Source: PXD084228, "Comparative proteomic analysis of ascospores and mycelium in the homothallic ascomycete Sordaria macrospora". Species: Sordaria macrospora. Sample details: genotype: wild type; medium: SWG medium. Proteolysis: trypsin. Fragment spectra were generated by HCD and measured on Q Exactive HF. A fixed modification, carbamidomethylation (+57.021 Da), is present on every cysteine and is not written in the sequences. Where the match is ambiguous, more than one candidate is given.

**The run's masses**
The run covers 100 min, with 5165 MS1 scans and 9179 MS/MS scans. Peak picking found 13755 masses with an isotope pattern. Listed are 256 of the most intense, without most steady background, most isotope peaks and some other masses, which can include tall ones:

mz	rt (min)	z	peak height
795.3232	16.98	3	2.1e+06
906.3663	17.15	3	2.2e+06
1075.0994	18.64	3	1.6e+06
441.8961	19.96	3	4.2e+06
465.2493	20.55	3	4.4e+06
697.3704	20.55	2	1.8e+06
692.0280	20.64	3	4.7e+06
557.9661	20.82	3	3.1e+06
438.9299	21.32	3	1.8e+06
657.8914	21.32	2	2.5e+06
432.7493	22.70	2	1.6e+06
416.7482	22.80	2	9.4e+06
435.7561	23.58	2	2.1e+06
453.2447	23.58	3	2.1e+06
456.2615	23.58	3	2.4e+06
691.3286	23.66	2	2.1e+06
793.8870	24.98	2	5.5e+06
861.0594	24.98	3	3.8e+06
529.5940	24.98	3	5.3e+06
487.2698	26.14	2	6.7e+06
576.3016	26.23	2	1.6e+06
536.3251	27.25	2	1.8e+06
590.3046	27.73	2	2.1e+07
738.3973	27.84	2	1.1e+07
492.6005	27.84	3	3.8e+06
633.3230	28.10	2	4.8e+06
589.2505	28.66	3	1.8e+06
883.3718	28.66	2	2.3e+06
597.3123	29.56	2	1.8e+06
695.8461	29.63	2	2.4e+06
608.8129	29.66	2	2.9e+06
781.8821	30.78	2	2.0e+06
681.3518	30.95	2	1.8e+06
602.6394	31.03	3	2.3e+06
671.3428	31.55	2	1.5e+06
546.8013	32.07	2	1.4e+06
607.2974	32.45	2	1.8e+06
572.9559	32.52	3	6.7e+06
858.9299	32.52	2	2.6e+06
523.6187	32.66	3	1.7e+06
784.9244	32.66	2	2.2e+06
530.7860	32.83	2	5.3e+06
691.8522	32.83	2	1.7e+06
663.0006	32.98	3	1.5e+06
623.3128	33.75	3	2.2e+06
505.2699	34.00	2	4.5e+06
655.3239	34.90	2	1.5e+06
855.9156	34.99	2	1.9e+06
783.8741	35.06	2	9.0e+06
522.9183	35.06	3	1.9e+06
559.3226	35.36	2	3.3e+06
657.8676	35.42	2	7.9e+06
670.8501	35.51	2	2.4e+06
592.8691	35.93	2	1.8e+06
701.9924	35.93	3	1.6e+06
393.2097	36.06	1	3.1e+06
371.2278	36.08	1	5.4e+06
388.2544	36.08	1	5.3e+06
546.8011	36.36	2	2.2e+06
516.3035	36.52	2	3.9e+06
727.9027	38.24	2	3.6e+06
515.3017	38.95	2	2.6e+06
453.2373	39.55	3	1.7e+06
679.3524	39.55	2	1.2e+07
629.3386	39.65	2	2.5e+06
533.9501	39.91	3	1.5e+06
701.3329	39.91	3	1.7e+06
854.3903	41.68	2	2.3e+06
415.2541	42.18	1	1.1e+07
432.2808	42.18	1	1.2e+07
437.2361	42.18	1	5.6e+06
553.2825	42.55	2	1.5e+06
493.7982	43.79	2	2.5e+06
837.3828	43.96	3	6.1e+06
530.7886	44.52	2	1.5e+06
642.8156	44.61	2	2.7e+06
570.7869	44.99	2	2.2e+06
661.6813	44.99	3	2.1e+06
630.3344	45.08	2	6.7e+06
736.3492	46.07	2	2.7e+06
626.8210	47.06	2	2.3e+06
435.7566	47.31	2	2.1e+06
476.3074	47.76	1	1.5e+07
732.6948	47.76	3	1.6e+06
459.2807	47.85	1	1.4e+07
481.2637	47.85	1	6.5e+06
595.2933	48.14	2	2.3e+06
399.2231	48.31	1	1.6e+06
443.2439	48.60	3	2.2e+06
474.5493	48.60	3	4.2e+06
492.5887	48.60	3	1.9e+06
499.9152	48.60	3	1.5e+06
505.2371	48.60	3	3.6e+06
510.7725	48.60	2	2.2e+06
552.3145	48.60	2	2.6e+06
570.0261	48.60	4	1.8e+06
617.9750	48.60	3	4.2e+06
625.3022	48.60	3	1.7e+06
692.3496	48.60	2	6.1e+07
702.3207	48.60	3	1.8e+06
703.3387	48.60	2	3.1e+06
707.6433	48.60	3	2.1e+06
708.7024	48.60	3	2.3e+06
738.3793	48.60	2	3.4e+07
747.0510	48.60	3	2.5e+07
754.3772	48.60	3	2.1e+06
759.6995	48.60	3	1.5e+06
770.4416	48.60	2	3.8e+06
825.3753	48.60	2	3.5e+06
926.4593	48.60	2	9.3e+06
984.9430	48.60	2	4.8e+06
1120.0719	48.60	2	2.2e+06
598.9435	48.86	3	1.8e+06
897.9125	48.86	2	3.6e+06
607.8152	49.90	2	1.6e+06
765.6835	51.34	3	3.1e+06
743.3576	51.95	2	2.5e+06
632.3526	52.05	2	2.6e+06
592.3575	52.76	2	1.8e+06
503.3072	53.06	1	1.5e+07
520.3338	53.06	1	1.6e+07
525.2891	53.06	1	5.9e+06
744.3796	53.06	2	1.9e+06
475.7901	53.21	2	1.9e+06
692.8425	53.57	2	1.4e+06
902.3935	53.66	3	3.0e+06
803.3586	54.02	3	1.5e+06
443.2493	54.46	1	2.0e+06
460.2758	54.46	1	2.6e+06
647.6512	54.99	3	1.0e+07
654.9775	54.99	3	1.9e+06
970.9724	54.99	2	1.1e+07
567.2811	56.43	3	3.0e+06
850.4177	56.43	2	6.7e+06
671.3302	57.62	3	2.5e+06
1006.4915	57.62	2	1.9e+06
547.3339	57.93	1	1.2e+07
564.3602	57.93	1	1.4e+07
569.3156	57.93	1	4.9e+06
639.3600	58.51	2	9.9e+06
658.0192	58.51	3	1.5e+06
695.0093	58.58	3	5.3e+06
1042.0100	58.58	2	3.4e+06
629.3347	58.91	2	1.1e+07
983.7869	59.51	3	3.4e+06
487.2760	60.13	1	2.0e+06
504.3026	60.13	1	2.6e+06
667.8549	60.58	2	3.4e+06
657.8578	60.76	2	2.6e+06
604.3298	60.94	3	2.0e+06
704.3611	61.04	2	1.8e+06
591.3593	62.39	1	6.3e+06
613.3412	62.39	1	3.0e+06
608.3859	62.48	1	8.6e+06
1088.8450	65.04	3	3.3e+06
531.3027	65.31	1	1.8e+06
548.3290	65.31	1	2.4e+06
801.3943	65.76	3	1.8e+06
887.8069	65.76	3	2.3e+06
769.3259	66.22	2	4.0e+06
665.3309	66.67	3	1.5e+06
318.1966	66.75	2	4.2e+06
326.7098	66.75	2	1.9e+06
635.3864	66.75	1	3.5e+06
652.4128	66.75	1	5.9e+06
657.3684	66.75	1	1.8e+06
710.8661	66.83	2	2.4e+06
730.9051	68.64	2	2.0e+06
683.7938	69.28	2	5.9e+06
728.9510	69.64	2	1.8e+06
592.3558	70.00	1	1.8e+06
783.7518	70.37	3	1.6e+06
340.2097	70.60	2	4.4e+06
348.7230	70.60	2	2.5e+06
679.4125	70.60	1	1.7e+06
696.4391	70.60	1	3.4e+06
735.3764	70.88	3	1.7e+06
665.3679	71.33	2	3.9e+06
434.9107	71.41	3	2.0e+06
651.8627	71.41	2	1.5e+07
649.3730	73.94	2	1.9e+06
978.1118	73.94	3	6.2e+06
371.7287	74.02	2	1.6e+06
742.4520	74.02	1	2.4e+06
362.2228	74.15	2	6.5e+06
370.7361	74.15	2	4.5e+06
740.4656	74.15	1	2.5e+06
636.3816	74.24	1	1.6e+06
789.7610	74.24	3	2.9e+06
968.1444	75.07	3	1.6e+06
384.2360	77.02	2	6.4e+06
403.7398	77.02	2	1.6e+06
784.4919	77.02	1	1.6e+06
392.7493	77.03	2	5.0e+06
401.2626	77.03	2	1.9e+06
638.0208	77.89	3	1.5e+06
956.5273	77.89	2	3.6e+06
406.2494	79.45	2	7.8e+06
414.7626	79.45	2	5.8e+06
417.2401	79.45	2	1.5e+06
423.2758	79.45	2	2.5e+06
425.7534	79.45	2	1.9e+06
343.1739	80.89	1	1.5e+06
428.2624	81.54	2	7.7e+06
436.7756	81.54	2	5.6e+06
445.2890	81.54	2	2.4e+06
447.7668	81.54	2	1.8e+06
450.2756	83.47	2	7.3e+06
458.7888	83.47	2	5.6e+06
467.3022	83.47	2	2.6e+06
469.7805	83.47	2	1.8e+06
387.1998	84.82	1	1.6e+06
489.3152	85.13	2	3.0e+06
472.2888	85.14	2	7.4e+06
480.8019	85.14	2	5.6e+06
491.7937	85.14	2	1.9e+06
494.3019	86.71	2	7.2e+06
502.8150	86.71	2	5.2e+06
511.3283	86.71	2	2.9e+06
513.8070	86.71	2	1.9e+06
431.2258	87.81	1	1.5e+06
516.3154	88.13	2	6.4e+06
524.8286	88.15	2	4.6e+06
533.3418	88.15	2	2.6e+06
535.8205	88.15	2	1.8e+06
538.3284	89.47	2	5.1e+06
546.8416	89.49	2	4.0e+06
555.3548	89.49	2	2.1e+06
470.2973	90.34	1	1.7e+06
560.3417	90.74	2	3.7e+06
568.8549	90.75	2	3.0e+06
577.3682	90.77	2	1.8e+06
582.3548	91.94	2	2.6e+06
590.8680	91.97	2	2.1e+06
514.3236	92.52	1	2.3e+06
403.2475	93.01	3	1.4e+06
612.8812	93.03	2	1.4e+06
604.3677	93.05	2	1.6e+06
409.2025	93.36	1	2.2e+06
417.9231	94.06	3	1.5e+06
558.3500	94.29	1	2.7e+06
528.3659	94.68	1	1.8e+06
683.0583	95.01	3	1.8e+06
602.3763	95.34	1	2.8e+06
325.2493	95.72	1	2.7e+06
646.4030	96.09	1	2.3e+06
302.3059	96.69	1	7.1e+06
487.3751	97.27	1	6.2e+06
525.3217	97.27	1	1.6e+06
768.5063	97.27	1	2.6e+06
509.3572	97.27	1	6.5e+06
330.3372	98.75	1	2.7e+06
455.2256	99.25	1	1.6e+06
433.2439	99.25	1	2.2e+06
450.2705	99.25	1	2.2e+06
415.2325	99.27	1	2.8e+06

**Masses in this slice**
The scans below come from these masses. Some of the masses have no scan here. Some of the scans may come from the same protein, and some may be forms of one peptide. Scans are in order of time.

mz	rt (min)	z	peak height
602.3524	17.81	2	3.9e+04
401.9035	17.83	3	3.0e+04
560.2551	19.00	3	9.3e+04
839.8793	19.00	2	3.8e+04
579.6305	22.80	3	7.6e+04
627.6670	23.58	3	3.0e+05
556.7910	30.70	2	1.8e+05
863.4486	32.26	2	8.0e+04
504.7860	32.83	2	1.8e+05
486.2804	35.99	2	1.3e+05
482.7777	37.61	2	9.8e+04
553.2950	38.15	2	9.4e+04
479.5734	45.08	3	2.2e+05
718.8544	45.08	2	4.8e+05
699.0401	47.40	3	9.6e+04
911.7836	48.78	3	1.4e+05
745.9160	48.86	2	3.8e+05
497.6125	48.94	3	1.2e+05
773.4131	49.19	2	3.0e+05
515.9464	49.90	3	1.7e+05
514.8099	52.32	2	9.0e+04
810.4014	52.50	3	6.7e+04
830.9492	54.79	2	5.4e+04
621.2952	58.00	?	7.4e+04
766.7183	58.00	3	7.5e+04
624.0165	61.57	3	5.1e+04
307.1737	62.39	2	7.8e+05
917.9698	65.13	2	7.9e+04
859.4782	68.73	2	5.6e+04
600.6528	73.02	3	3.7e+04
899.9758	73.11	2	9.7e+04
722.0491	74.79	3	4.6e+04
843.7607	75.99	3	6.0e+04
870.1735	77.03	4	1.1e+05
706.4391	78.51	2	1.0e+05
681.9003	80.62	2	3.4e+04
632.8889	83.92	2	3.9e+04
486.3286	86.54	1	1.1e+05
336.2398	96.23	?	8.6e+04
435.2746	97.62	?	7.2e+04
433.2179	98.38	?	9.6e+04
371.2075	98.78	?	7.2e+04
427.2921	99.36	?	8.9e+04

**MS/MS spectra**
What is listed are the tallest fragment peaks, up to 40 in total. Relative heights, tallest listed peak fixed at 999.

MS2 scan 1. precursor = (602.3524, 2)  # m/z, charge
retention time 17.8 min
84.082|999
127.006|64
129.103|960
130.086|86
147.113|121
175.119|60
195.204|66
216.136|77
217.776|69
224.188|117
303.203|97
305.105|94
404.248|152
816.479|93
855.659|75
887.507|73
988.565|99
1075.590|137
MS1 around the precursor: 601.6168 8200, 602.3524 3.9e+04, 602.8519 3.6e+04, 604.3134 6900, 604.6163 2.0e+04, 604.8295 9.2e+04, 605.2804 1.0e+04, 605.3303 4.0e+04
Annotated peaks: 84.082 -> imm K-NH3, 129.103 -> y1-H2O, 404.248 -> y4, 1075.590 -> y11, 147.113 -> y1, 988.565 -> y10, 303.203 -> y3, 816.479 -> y8, 130.086 -> y1-NH3, 216.136 -> b2, 887.507 -> y9
Candidate: KSTAELAVTGVK
Estimated confidence: very strong, 99%
Source protein: Coatomer subunit alpha (SMACR_03535, A0A8S8ZZB5)

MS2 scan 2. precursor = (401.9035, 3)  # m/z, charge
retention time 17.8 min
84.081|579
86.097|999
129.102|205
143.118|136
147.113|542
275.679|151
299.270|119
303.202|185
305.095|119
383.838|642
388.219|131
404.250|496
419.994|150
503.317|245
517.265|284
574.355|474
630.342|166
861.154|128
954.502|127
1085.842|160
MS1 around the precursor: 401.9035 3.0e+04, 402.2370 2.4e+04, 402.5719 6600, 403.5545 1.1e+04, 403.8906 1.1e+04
The same neutral mass as scan 1, in a different charge state and at about the same time. Shared peaks include that scan's y1, y3 and y4.
Annotated peaks: 86.097 -> imm L/I, 84.081 -> imm K-NH3, 147.113 -> y1, 404.250 -> y4, 574.355 -> y6, 517.265 -> b5, 503.317 -> y5, 129.102 -> y1-H2O, 303.202 -> y3, 630.342 -> b6, 388.219 -> b4
Candidate: KSTAELAVTGVK
Estimated confidence: very strong, 99%
Source protein: Coatomer subunit alpha (SMACR_03535, A0A8S8ZZB5)

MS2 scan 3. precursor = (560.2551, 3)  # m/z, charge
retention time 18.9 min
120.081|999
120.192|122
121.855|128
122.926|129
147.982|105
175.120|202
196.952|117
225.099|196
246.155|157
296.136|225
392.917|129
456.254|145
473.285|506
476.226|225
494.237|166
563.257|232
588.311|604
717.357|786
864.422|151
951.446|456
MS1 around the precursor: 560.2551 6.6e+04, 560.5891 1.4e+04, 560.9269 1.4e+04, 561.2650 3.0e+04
Annotated peaks: 120.081 -> imm F, 717.357 -> y6, 588.311 -> y5, 473.285 -> y4, 951.446 -> y8, 563.257 -> b6-H2O, 296.136 -> b3, 476.226 -> y8 2+, 175.120 -> y1, 225.099 -> b2, 494.237 -> b5, 246.155 -> y2, 864.422 -> y7, 456.254 -> y4-NH3
Candidate: HSAPTSM[Oxidation]SFEDQVAR
Estimated confidence: very strong, 99%
Source protein: Coatomer subunit alpha (SMACR_03535, A0A8S8ZZB5)

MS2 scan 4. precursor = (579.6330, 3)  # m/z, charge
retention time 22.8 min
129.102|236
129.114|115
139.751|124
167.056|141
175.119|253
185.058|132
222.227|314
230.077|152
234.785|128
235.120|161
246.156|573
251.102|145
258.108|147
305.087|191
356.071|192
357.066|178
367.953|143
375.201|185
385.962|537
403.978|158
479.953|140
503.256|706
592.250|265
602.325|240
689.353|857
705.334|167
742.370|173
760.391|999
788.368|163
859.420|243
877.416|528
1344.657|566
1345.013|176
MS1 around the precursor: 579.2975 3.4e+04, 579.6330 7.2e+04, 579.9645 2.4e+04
Annotated peaks: 760.391 -> y7, 689.353 -> y6, 503.256 -> y4, 246.156 -> y2, 1344.657 -> b13-NH3, 877.416 -> b8, 592.250 -> b5, 175.119 -> y1, 602.325 -> y5, 375.201 -> y3, 705.334 -> b6, 788.368 -> b7-H2O, 235.120 -> PH internal, 230.077 -> b2, 258.108 -> QE internal, 129.114 -> imm R
Candidate: DNPHQITAVASVQEAR via the M+1 peak
Estimated confidence: very strong, 99%
Source protein: histidine kinase (SMACR_02513, A0A8S8ZRS0)

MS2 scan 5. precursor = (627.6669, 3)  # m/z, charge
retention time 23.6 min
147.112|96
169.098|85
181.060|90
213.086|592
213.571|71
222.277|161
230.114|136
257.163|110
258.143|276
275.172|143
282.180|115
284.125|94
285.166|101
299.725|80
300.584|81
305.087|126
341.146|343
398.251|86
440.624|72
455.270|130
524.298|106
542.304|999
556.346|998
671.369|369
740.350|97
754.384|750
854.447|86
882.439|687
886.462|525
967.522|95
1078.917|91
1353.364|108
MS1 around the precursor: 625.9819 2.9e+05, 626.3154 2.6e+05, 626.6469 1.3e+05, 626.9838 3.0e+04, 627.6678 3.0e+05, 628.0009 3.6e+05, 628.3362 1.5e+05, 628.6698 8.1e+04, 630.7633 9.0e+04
Annotated peaks: 542.304 -> b5, 556.346 -> y5, 754.384 -> b7, 882.439 -> b8, 213.086 -> PD internal, 886.462 -> y8, 671.369 -> y6, 341.146 -> PDQ internal, 258.143 -> y2-NH3, 275.172 -> y2, 455.270 -> b4, 282.180 -> PAL internal, 257.163 -> y2-H2O, 524.298 -> b5-H2O, 285.166 -> b2, 147.112 -> y1, 284.125 -> DPA internal, 854.447 -> a8, 398.251 -> b3, 169.098 -> PA internal
Candidate: RQLGSPDQLSQDPALQK
Estimated confidence: very strong, 99%
Source protein: Coatomer subunit alpha (SMACR_03535, A0A8S8ZZB5)

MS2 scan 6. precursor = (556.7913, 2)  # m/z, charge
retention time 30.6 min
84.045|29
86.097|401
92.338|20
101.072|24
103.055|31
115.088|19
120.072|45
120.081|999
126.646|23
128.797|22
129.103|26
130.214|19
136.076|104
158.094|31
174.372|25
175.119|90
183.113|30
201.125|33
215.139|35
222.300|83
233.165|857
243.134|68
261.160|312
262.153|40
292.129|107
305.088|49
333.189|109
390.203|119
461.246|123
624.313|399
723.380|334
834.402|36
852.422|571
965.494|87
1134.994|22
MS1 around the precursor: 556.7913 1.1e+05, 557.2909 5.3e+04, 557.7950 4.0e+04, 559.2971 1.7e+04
Annotated peaks: 120.081 -> imm F, 233.165 -> a2, 852.422 -> y7, 86.097 -> imm L/I, 624.313 -> y5, 723.380 -> y6, 261.160 -> b2, 461.246 -> y4, 390.203 -> b3, 333.189 -> y3, 292.129 -> YQ internal, 136.076 -> imm Y, 175.119 -> y1, 243.134 -> LE internal, 262.153 -> y2, 834.402 -> b7-NH3, 215.139 -> LE-CO internal, 158.094 -> y1-NH3, 84.045 -> imm E-H2O, 101.072 -> imm Q
Candidate: FLEVYQASR
Estimated confidence: very strong, 99%
Source protein: Coatomer subunit alpha (SMACR_03535, A0A8S8ZZB5)

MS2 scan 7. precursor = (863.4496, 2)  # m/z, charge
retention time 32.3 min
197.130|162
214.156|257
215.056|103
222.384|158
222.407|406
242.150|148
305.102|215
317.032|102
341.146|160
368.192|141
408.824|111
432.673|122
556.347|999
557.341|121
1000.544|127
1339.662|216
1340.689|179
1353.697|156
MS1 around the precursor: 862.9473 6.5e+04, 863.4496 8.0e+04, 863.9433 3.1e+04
Annotated peaks: 556.347 -> y5, 214.156 -> a2, 1339.662 -> y12, 341.146 -> PDQ internal, 242.150 -> b2, 368.192 -> b4-H2O
Candidate: QLGSPDQLSQDPALQK via the M+1 peak
Estimated confidence: weak, 50%
Alternatives: QLGSPDQLSQ[Deamidated]DPALQK (very weak, 5%); other (weak, 45%)
The extra dalton could be deamidation or an isotope peak.
Source protein: Coatomer subunit alpha (SMACR_03535, A0A8S8ZZB5), if the peptide is right

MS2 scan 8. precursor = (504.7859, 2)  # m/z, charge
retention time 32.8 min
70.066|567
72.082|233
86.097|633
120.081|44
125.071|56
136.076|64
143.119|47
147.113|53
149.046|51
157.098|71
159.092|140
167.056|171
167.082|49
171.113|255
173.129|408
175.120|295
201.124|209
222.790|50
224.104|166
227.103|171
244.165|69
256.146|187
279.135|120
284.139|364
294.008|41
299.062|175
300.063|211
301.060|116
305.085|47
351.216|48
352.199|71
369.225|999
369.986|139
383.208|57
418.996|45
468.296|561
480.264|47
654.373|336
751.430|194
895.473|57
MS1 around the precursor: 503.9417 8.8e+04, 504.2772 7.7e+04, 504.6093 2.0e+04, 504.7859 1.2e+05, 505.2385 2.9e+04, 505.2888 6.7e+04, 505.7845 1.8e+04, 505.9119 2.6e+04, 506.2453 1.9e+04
Annotated peaks: 369.225 -> y3, 86.097 -> imm L/I, 70.066 -> imm P, 468.296 -> y4, 284.139 -> PW internal, 654.373 -> y5, 175.120 -> y1, 171.113 -> b2, 72.082 -> imm V, 751.430 -> y6, 256.146 -> PW-CO internal, 159.092 -> imm W, 352.199 -> y3-NH3, 383.208 -> PWV internal, 895.473 -> y8, 351.216 -> y3-H2O, 143.119 -> a2, 480.264 -> PWVP internal
Candidate: LGSPWVPPR
Estimated confidence: very strong, 99%
Source protein: Coatomer subunit alpha (SMACR_03535, A0A8S8ZZB5)

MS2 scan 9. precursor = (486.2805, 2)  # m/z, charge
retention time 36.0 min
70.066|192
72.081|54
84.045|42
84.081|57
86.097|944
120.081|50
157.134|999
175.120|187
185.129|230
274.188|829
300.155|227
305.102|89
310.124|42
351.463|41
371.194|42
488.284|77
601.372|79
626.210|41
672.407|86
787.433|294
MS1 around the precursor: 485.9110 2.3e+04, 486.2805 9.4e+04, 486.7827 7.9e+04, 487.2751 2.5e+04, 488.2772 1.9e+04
Annotated peaks: 157.134 -> a2, 86.097 -> imm L/I, 274.188 -> y2, 787.433 -> y7, 185.129 -> b2, 300.155 -> b3, 175.120 -> y1, 672.407 -> y6, 601.372 -> y5, 488.284 -> y4, 72.081 -> imm V, 371.194 -> b4
Candidate: AIDALVDVR
Estimated confidence: very strong, 99%
Source protein: RNA helicase (SMACR_07645, A0A8S8ZWU4)

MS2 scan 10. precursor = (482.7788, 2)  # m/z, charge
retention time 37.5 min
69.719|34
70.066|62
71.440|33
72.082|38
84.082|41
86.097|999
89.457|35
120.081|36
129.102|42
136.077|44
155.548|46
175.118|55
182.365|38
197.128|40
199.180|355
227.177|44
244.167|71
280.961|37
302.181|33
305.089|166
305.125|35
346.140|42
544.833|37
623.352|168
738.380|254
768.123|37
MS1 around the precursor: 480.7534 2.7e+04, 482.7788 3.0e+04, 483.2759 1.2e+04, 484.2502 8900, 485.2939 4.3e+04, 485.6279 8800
Annotated peaks: 86.097 -> imm L/I, 199.180 -> a2, 738.380 -> y6, 623.352 -> y5, 175.118 -> y1, 227.177 -> b2, 120.081 -> imm F
Candidate: LIDTFISR
Estimated confidence: strong, 85%
Alternatives: other (very weak, 15%)
Source protein: RNA helicase (SMACR_07645, A0A8S8ZWU4)

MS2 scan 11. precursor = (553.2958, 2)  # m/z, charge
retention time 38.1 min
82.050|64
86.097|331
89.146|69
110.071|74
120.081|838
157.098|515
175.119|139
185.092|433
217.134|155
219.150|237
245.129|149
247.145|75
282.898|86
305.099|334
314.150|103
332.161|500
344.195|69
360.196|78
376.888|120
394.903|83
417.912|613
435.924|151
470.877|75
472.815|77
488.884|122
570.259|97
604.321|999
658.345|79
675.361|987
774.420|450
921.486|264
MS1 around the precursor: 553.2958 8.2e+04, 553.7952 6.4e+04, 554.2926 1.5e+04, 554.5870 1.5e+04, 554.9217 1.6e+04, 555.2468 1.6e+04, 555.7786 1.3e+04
Annotated peaks: 604.321 -> y5, 675.361 -> y6, 120.081 -> imm F, 157.098 -> a2, 332.161 -> b3, 774.420 -> y7, 185.092 -> b2, 921.486 -> y8, 219.150 -> FV-CO internal, 217.134 -> PF-CO internal, 245.129 -> PF internal, 175.119 -> y1, 314.150 -> b3-H2O, 360.196 -> y3, 247.145 -> FV internal, 344.195 -> PFV internal
Candidate: SPFVAPFGQR
Estimated confidence: very strong, 99%
Source protein: RNA helicase (SMACR_07645, A0A8S8ZWU4)

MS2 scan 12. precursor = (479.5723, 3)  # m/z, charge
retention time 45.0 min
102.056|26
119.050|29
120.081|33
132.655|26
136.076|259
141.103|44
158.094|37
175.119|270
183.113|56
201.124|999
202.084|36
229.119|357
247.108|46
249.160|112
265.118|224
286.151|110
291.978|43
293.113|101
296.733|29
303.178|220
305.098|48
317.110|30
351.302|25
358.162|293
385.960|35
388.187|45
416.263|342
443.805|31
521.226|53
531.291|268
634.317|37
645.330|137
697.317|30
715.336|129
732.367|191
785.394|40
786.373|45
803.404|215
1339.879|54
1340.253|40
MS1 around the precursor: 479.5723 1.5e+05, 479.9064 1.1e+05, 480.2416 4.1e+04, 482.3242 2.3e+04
Annotated peaks: 201.124 -> a2, 229.119 -> b2, 416.263 -> y3, 358.162 -> b3, 175.119 -> y1, 531.291 -> y4, 136.076 -> imm Y, 265.118 -> EY-CO internal, 303.178 -> y2, 803.404 -> y7, 732.367 -> y6, 645.330 -> y5, 715.336 -> y6-NH3, 286.151 -> y2-NH3, 293.113 -> EY internal, 521.226 -> b4, 786.373 -> y7-NH3, 785.394 -> y7-H2O, 158.094 -> y1-NH3, 202.084 -> SN internal, 317.110 -> SND internal, 102.056 -> imm E
Candidate: DLEYLASNDLQR
Estimated confidence: very strong, 99%
Source protein: Coatomer subunit alpha (SMACR_03535, A0A8S8ZZB5)

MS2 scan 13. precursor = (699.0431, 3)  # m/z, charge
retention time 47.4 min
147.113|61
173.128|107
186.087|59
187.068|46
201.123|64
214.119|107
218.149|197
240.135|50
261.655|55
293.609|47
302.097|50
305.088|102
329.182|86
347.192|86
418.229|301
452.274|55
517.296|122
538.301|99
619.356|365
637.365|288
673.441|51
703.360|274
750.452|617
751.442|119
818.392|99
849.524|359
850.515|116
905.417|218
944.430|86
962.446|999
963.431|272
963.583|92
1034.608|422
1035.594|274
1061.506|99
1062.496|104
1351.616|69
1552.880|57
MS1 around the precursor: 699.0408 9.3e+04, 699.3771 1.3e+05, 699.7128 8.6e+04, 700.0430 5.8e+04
Annotated peaks: 962.446 -> y10, 750.452 -> b7, 1034.608 -> b10, 619.356 -> b6-H2O, 849.524 -> b8, 418.229 -> y4, 637.365 -> b6, 703.360 -> y7, 905.417 -> y9, 218.149 -> y2, 517.296 -> y5, 214.119 -> VN internal, 173.128 -> a2, 1061.506 -> y11, 538.301 -> b5, 818.392 -> y8, 347.192 -> y3, 944.430 -> y10-H2O, 329.182 -> y3-H2O, 201.123 -> b2, 147.113 -> y1, 186.087 -> NA internal, 302.097 -> DGE internal
Candidate: SILHSVLVNAVGSDGEVAEAK
Estimated confidence: very strong, 99%
Source protein: Coatomer subunit alpha (SMACR_03535, A0A8S8ZZB5)

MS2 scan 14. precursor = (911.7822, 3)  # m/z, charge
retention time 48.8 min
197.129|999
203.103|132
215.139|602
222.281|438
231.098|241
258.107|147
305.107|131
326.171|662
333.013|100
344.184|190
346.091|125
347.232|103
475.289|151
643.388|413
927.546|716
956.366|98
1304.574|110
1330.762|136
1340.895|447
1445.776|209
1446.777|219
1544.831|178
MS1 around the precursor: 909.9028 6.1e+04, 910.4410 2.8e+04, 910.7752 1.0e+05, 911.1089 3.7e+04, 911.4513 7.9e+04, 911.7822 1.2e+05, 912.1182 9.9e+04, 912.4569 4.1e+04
Annotated peaks: 197.129 -> b2-H2O, 927.546 -> y8, 326.171 -> b3-H2O, 215.139 -> b2, 231.098 -> TE internal, 1446.777 -> y13 isotope, 1445.776 -> y13, 344.184 -> b3, 1544.831 -> y14, 475.289 -> y4, 258.107 -> ADA internal, 1330.762 -> y12, 203.103 -> TE-CO internal, 346.091 -> DDD internal, 347.232 -> y3
Candidate: LTELDDDADAEVDTSSKPELIQSLK via the M+1 peak
Estimated confidence: strong, 90%
Source protein: RNA helicase (SMACR_07645, A0A8S8ZWU4)

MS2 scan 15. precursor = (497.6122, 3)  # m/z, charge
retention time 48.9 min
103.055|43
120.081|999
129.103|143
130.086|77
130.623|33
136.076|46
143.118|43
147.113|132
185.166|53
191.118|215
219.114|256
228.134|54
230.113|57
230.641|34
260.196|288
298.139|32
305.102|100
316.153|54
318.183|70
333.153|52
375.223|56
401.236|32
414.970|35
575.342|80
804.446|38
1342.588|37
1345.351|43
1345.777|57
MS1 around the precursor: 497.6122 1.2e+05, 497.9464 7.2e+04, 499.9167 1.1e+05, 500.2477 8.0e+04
Annotated peaks: 120.081 -> imm F, 260.196 -> y2, 219.114 -> b2, 191.118 -> a2, 129.103 -> y1-H2O, 147.113 -> y1, 575.342 -> y5, 130.086 -> y1-NH3, 318.183 -> b3, 230.113 -> TQ internal, 375.223 -> y3, 316.153 -> TVD internal, 228.134 -> LN internal, 804.446 -> y7, 298.139 -> TVD-H2O internal
Candidate: FAVLNAATQTVDIK
Estimated confidence: very strong, 99%
Source protein: Coatomer subunit alpha (SMACR_03535, A0A8S8ZZB5)

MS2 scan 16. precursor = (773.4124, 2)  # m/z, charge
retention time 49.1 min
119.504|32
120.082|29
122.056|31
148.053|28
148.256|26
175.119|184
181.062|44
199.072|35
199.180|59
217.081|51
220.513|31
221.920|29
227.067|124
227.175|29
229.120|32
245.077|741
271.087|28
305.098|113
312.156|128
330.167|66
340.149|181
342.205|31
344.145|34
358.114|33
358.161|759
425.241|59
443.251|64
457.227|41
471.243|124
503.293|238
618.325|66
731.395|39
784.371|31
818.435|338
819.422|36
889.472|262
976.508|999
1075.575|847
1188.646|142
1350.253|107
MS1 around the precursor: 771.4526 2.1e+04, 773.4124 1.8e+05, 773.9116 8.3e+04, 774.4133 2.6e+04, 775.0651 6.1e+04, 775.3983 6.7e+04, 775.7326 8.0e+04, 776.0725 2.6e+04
Annotated peaks: 976.508 -> y9, 1075.575 -> y10, 358.161 -> b3, 245.077 -> b2, 818.435 -> y7, 889.472 -> y8, 503.293 -> y4, 175.119 -> y1, 340.149 -> b3-H2O, 1188.646 -> y11, 227.067 -> b2-H2O, 471.243 -> b4, 618.325 -> y5, 330.167 -> a3, 443.251 -> a4, 199.180 -> LI-CO internal, 217.081 -> a2, 731.395 -> y6, 229.120 -> DL internal, 342.205 -> DLI internal, 227.175 -> LI internal
Candidate: EDLIVSASLDQTVR
Estimated confidence: very strong, 99%
Source protein: Coatomer subunit alpha (SMACR_03535, A0A8S8ZZB5)

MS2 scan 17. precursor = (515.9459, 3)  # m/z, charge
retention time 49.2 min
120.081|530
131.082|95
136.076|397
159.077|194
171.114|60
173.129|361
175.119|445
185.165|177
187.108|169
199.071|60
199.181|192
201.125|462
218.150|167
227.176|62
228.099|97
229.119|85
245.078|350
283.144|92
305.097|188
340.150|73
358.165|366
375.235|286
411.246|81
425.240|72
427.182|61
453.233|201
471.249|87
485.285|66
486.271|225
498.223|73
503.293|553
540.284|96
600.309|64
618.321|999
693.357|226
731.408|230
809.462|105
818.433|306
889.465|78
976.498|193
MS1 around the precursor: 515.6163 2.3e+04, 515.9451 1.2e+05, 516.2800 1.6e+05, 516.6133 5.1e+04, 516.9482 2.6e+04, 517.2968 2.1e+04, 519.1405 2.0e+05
The same neutral mass as scan 16, at another charge and at about the same time. The peaks in common include that scan's b4, y1, y4, y5, y6, y7, y8 and y9.
Annotated peaks: 618.321 -> y5, 503.293 -> y4, 201.125 -> SL internal, 175.119 -> y1, 358.165 -> b3, 173.129 -> SL-CO internal, 245.078 -> b2, 818.433 -> y7, 375.235 -> y3, 731.408 -> y6, 486.271 -> y4-NH3, 453.233 -> b4-H2O, 159.077 -> SA internal, 976.498 -> y9, 199.181 -> LI-CO internal, 187.108 -> VS internal, 131.082 -> SA-CO internal, 471.249 -> b4, 229.119 -> DL internal, 889.465 -> y8, 340.150 -> b3-H2O, 485.285 -> y4-H2O, 600.309 -> y5-H2O, 227.176 -> LI internal
Candidate: EDLIVSASLDQTVR
Estimated confidence: very strong, 99%
Source protein: Coatomer subunit alpha (SMACR_03535, A0A8S8ZZB5)

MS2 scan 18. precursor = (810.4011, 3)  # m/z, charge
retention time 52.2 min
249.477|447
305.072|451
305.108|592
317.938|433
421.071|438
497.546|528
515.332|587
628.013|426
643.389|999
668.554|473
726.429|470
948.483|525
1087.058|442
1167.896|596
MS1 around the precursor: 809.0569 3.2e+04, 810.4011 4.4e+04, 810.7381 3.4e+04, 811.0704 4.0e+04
Annotated peaks: 643.389 -> y5, 515.332 -> y4, 948.483 -> y8, 726.429 -> y6-CH4SO
Candidate: NSPLAVDHVAGGSFESAM[Oxidation]QLLNR
Estimated confidence: weak, 60%
Alternatives: other (weak, 40%)
Source protein: Coatomer subunit alpha (SMACR_03535, A0A8S8ZZB5), if the peptide is right

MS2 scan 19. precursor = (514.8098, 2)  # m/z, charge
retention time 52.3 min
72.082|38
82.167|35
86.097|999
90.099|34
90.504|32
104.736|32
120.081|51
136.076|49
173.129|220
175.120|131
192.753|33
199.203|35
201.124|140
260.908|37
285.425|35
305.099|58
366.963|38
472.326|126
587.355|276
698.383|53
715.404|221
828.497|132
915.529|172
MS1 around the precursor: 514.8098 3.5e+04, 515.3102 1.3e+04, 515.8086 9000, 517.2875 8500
Annotated peaks: 86.097 -> imm L/I, 587.355 -> y5, 173.129 -> a2, 915.529 -> y8, 201.124 -> b2, 828.497 -> y7, 175.120 -> y1, 472.326 -> y4, 698.383 -> y6-NH3
Candidate: LSLQDLAIR
Estimated confidence: very strong, 99%
Source protein: RNA helicase (SMACR_07645, A0A8S8ZWU4)

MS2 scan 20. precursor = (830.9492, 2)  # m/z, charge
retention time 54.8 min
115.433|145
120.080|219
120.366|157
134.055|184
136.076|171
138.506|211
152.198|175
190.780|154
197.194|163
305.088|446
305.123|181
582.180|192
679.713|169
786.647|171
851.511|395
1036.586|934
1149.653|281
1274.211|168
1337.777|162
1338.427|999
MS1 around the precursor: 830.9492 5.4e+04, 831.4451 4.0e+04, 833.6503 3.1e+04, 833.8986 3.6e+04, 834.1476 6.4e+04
Annotated peaks: 1036.586 -> y11, 851.511 -> y8, 1149.653 -> y12, 120.080 -> imm F, 136.076 -> imm Y
Candidate: FSNYLGGAPVLNVPGR
Estimated confidence: weak, 60%
Alternatives: other (weak, 40%)
Source protein: RNA helicase (SMACR_07645, A0A8S8ZWU4), if the peptide is right

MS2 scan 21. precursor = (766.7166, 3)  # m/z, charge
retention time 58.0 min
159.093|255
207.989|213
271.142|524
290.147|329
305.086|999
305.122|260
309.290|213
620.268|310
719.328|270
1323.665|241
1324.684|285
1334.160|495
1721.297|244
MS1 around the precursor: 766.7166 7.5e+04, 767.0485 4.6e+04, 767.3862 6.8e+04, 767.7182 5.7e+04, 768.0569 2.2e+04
Annotated peaks: 271.142 -> b3, 290.147 -> y2, 620.268 -> y6, 719.328 -> y7, 159.093 -> imm W
Candidate: GVNWVAFHPTM[Oxidation]PLIVSAGDDR
Estimated confidence: weak, 60%
Alternatives: other (weak, 40%)
Source protein: Coatomer subunit alpha (SMACR_03535, A0A8S8ZZB5), if the peptide is right

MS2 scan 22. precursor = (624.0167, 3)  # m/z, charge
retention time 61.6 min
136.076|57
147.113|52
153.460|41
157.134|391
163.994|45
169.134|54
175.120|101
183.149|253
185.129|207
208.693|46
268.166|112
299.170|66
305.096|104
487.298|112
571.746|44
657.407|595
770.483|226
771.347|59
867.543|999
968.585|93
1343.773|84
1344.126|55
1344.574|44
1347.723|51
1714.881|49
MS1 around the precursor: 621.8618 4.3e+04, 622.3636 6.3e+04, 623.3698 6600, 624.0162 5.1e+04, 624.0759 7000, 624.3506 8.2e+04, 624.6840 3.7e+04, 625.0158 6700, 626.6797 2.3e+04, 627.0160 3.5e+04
Annotated peaks: 867.543 -> y8, 657.407 -> y6, 157.134 -> a2, 770.483 -> y7, 185.129 -> b2, 268.166 -> b3-H2O, 487.298 -> y4, 175.120 -> y1, 968.585 -> y9, 299.170 -> GLQ internal, 771.347 -> b8-H2O
Candidate: ALTASSEELTPLGLQLAR
Estimated confidence: strong, 90%
Source protein: RNA helicase (SMACR_07645, A0A8S8ZWU4)

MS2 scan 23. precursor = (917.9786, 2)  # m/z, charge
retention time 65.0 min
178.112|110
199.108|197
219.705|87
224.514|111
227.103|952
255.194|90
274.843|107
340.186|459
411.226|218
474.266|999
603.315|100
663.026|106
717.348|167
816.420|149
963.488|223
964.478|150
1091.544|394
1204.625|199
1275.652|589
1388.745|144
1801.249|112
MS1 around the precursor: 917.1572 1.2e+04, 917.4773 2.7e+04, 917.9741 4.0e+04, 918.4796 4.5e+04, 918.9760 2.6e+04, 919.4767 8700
Annotated peaks: 474.266 -> y4, 227.103 -> PE internal, 1275.652 -> y11, 340.186 -> PEI internal, 1091.544 -> y9, 963.488 -> y8, 1204.625 -> y10, 199.108 -> PT internal, 717.348 -> y6, 816.420 -> y7, 1388.745 -> y12
Candidate: GYPEIALQFVQDPTTR
Estimated confidence: strong, 90%
Source protein: Coatomer subunit alpha (SMACR_03535, A0A8S8ZZB5)

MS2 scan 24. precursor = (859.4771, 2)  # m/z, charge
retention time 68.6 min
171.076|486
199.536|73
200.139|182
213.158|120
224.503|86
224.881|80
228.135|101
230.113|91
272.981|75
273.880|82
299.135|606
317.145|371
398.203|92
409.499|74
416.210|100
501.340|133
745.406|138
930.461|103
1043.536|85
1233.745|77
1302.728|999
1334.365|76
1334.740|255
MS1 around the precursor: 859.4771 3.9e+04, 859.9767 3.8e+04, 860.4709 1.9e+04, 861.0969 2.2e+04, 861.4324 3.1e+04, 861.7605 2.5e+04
Annotated peaks: 1302.728 -> y11, 299.135 -> b3-H2O, 171.076 -> b2-H2O, 317.145 -> b3, 200.139 -> QV-CO internal, 745.406 -> y6, 501.340 -> y4, 228.135 -> QV internal, 416.210 -> b4, 398.203 -> b4-H2O, 230.113 -> TQ internal
Candidate: STQVPSFLLEDQLLK
Estimated confidence: strong, 90%
Source protein: RNA helicase (SMACR_07645, A0A8S8ZWU4)

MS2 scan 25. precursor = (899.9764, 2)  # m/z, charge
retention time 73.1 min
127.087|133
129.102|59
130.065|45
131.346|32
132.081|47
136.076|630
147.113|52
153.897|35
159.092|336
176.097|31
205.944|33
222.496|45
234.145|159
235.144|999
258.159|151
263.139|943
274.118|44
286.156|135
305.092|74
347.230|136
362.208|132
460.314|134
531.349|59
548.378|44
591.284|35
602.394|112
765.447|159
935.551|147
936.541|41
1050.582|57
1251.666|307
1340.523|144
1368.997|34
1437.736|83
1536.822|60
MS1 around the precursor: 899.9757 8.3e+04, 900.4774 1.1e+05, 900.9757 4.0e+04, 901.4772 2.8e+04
Annotated peaks: 235.144 -> a2, 263.139 -> b2, 136.076 -> imm Y, 159.092 -> imm W, 1251.666 -> y12, 234.145 -> y2, 765.447 -> y7, 258.159 -> VW-CO internal, 935.551 -> y9, 347.230 -> y3, 286.156 -> VW internal, 460.314 -> y4, 362.208 -> b3, 602.394 -> y6, 1437.736 -> y13, 1536.822 -> y14, 129.102 -> y1-H2O, 531.349 -> y5, 1050.582 -> y10, 147.113 -> y1, 274.118 -> WS internal
Candidate: YVVWSNDGLYAALLSK
Estimated confidence: very strong, 99%
Source protein: Coatomer subunit alpha (SMACR_03535, A0A8S8ZZB5)

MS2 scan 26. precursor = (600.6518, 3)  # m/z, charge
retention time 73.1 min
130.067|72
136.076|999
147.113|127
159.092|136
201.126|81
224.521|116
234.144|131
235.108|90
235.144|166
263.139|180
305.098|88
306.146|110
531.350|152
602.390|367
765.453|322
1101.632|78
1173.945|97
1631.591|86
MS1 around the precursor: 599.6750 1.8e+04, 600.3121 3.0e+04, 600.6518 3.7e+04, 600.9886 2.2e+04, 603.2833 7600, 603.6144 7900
Annotated peaks: 136.076 -> imm Y, 602.390 -> y6, 765.453 -> y7, 263.139 -> b2, 235.144 -> a2, 531.350 -> y5, 159.092 -> imm W, 234.144 -> y2, 147.113 -> y1, 306.146 -> YAA internal, 235.108 -> YA internal, 201.126 -> LS internal
Candidate: YVVWSNDGLYAALLSK via the M+1 peak
Estimated confidence: strong, 85%
Alternatives: other (very weak, 15%)
Source protein: Coatomer subunit alpha (SMACR_03535, A0A8S8ZZB5)

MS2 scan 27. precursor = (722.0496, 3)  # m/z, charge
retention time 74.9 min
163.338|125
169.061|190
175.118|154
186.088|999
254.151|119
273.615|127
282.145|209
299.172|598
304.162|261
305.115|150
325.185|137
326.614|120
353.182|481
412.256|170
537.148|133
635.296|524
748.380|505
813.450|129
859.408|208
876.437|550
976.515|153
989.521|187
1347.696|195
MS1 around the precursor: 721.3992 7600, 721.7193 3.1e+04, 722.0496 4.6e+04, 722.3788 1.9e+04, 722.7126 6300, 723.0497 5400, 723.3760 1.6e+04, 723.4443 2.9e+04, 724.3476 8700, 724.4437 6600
Annotated peaks: 186.088 -> b2, 299.172 -> b3, 876.437 -> y7, 635.296 -> y5, 748.380 -> y6, 304.162 -> y2, 282.145 -> b3-NH3, 859.408 -> y7-NH3, 169.061 -> b2-NH3, 989.521 -> y8, 412.256 -> b4, 175.118 -> y1
Candidate: GQLLVSVADSGFLQLTTEER via the M+1 peak
Estimated confidence: strong, 90%
Source protein: RNA helicase (SMACR_07645, A0A8S8ZWU4)

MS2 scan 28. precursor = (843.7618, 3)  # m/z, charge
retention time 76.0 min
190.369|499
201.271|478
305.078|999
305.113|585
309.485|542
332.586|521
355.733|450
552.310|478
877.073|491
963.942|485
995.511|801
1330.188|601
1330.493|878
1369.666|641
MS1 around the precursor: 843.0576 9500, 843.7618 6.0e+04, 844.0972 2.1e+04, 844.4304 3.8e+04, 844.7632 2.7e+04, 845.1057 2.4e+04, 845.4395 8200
Annotated peaks: 995.511 -> y8, 1369.666 -> y11, 552.310 -> y4
Candidate: YTLLNGDNGIVCTLDQTVYLTR
Estimated confidence: weak, 60%
Alternatives: other (weak, 40%)
Source protein: Coatomer subunit alpha (SMACR_03535, A0A8S8ZZB5), if the peptide is right

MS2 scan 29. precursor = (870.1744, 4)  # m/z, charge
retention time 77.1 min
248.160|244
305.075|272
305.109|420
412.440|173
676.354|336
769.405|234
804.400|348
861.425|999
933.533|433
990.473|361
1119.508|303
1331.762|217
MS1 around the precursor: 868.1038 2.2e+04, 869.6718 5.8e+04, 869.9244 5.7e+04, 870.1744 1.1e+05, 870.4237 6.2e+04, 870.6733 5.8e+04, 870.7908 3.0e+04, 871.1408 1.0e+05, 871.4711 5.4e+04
Annotated peaks: 861.425 -> y9, 990.473 -> y10, 804.400 -> y8, 676.354 -> y6, 1119.508 -> y11, 248.160 -> y2, 769.405 -> b8
Candidate: ALLGEVEGLSLEDQPSAASN[Deamidated]GFGLEEGGADELATK via the M+2 peak
Estimated confidence: weak, 50%
Alternatives: ALLGEVEGLSLEDQPSAASNGFGLEEGGADELATK via the M+3 peak (very weak, 10%); other (weak, 40%)
The extra dalton could be deamidation or an isotope peak.
Source protein: Coatomer subunit alpha (SMACR_03535, A0A8S8ZZB5), if the peptide is right

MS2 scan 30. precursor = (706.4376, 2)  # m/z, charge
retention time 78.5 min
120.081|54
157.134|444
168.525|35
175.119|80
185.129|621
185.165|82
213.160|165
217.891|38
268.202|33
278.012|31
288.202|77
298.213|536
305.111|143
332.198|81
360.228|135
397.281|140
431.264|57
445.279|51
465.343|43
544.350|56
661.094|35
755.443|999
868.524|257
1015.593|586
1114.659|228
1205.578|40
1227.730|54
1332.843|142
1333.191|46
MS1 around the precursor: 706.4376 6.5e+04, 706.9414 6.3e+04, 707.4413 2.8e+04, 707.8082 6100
Annotated peaks: 755.443 -> y7, 185.129 -> b2, 1015.593 -> y9, 298.213 -> b3, 157.134 -> a2, 868.524 -> y8, 1114.659 -> y10, 213.160 -> LV internal, 397.281 -> b4, 360.228 -> LVF internal, 185.165 -> LV-CO internal, 175.119 -> y1, 288.202 -> y2, 544.350 -> b5, 120.081 -> imm F
Candidate: AILVFLPGIAEIR
Estimated confidence: very strong, 99%
Source protein: RNA helicase (SMACR_07645, A0A8S8ZWU4)

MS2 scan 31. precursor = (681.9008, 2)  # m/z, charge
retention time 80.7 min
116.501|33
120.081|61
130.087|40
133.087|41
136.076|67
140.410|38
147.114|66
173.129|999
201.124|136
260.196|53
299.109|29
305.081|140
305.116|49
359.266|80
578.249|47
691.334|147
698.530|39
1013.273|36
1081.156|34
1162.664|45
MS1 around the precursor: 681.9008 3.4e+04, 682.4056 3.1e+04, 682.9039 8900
Annotated peaks: 173.129 -> a2, 201.124 -> b2, 359.266 -> y3, 147.114 -> y1, 120.081 -> imm F, 260.196 -> y2, 1162.664 -> y10, 130.087 -> y1-NH3, 698.530 -> y6
Candidate: SIDSDFLLIVLK
Estimated confidence: strong, 90%
Source protein: RNA helicase (SMACR_07645, A0A8S8ZWU4)

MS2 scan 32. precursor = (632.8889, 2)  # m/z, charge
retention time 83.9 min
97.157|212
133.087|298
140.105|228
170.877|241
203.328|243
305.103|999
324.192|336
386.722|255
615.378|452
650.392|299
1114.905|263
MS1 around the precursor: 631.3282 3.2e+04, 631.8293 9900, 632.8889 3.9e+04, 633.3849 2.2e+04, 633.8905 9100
Annotated peaks: 615.378 -> y6, 324.192 -> b3, 650.392 -> b6
Candidate: [Gln->pyro-Glu]-QVLLNVIGNAIK
Estimated confidence: weak, 60%
Alternatives: other (weak, 40%)
Source protein: histidine kinase (SMACR_02513, A0A8S8ZRS0), if the peptide is right

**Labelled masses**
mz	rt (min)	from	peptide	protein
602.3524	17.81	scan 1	KSTAELAVTGVK	Coatomer subunit alpha (A0A8S8ZZB5)
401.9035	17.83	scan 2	KSTAELAVTGVK	Coatomer subunit alpha (A0A8S8ZZB5)
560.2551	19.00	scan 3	HSAPTSM[Oxidation]SFEDQVAR	Coatomer subunit alpha (A0A8S8ZZB5)
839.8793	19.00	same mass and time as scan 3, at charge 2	HSAPTSM[Oxidation]SFEDQVAR	Coatomer subunit alpha (A0A8S8ZZB5)
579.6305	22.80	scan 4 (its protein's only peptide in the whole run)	DNPHQITAVASVQEAR via the M+1 peak	histidine kinase (A0A8S8ZRS0) (rests on one peptide)
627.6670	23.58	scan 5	RQLGSPDQLSQDPALQK	Coatomer subunit alpha (A0A8S8ZZB5)
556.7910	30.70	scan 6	FLEVYQASR	Coatomer subunit alpha (A0A8S8ZZB5)
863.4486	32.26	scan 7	QLGSPDQLSQDPALQK via the M+1 peak (uncertain)	Coatomer subunit alpha (A0A8S8ZZB5), if the peptide is right
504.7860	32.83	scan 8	LGSPWVPPR	Coatomer subunit alpha (A0A8S8ZZB5)
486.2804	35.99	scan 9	AIDALVDVR	RNA helicase (A0A8S8ZWU4)
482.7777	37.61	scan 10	LIDTFISR	RNA helicase (A0A8S8ZWU4)
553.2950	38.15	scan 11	SPFVAPFGQR	RNA helicase (A0A8S8ZWU4)
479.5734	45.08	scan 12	DLEYLASNDLQR	Coatomer subunit alpha (A0A8S8ZZB5)
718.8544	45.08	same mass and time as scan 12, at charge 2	DLEYLASNDLQR	Coatomer subunit alpha (A0A8S8ZZB5)
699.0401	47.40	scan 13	SILHSVLVNAVGSDGEVAEAK	Coatomer subunit alpha (A0A8S8ZZB5)
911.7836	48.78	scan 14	LTELDDDADAEVDTSSKPELIQSLK via the M+1 peak	RNA helicase (A0A8S8ZWU4)
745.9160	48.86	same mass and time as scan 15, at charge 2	FAVLNAATQTVDIK	Coatomer subunit alpha (A0A8S8ZZB5)
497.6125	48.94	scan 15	FAVLNAATQTVDIK	Coatomer subunit alpha (A0A8S8ZZB5)
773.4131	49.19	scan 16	EDLIVSASLDQTVR	Coatomer subunit alpha (A0A8S8ZZB5)
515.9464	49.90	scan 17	EDLIVSASLDQTVR	Coatomer subunit alpha (A0A8S8ZZB5)
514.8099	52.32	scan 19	LSLQDLAIR	RNA helicase (A0A8S8ZWU4)
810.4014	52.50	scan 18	NSPLAVDHVAGGSFESAM[Oxidation]QLLNR (uncertain)	Coatomer subunit alpha (A0A8S8ZZB5), if the peptide is right
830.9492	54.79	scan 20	FSNYLGGAPVLNVPGR (uncertain)	RNA helicase (A0A8S8ZWU4), if the peptide is right
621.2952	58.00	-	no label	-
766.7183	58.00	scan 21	GVNWVAFHPTM[Oxidation]PLIVSAGDDR (uncertain)	Coatomer subunit alpha (A0A8S8ZZB5), if the peptide is right
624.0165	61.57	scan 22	ALTASSEELTPLGLQLAR	RNA helicase (A0A8S8ZWU4)
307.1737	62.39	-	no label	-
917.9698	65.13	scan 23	GYPEIALQFVQDPTTR	Coatomer subunit alpha (A0A8S8ZZB5)
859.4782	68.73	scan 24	STQVPSFLLEDQLLK	RNA helicase (A0A8S8ZWU4)
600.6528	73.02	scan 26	YVVWSNDGLYAALLSK via the M+1 peak	Coatomer subunit alpha (A0A8S8ZZB5)
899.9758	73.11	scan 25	YVVWSNDGLYAALLSK	Coatomer subunit alpha (A0A8S8ZZB5)
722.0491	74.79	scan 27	GQLLVSVADSGFLQLTTEER via the M+1 peak	RNA helicase (A0A8S8ZWU4)
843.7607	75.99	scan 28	YTLLNGDNGIVCTLDQTVYLTR (uncertain)	Coatomer subunit alpha (A0A8S8ZZB5), if the peptide is right
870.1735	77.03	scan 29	ALLGEVEGLSLEDQPSAASN[Deamidated]GFGLEEGGADELATK via the M+2 peak (only a guess)	Coatomer subunit alpha (A0A8S8ZZB5), if the peptide is right
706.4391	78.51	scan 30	AILVFLPGIAEIR	RNA helicase (A0A8S8ZWU4)
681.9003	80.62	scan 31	SIDSDFLLIVLK	RNA helicase (A0A8S8ZWU4)
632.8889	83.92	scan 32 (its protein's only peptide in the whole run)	[Gln->pyro-Glu]-QVLLNVIGNAIK (uncertain)	histidine kinase (A0A8S8ZRS0), if the peptide is right (rests on one peptide)
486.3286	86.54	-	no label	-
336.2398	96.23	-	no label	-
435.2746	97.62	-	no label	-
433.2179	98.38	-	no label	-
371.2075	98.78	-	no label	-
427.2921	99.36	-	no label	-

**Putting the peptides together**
- Scans 1, 2, 3, 5, 6, 8, 12, 13, 15, 16, 17, 23, 25 and 26: 11 peptides of Coatomer subunit alpha (SMACR_03535, A0A8S8ZZB5). These scans cover residues 153-166, 177-191, 372-380, 436-449, 493-520, 645-660, 956-964, 999-1010, 1029-1049 and 1069-1085 of its 1223 residues. Scans 7, 18, 21, 28 and 29 may belong here too.
- Scans 9, 10, 11, 14, 19, 22, 24, 27, 30 and 31: 10 peptides of RNA helicase (SMACR_07645, A0A8S8ZWU4). These scans cover residues 709-723, 813-824, 892-916, 958-970, 1053-1060, 1102-1110, 1138-1164, 1198-1207 and 1269-1288 of its 1493 residues. Scan 20 may belong here too.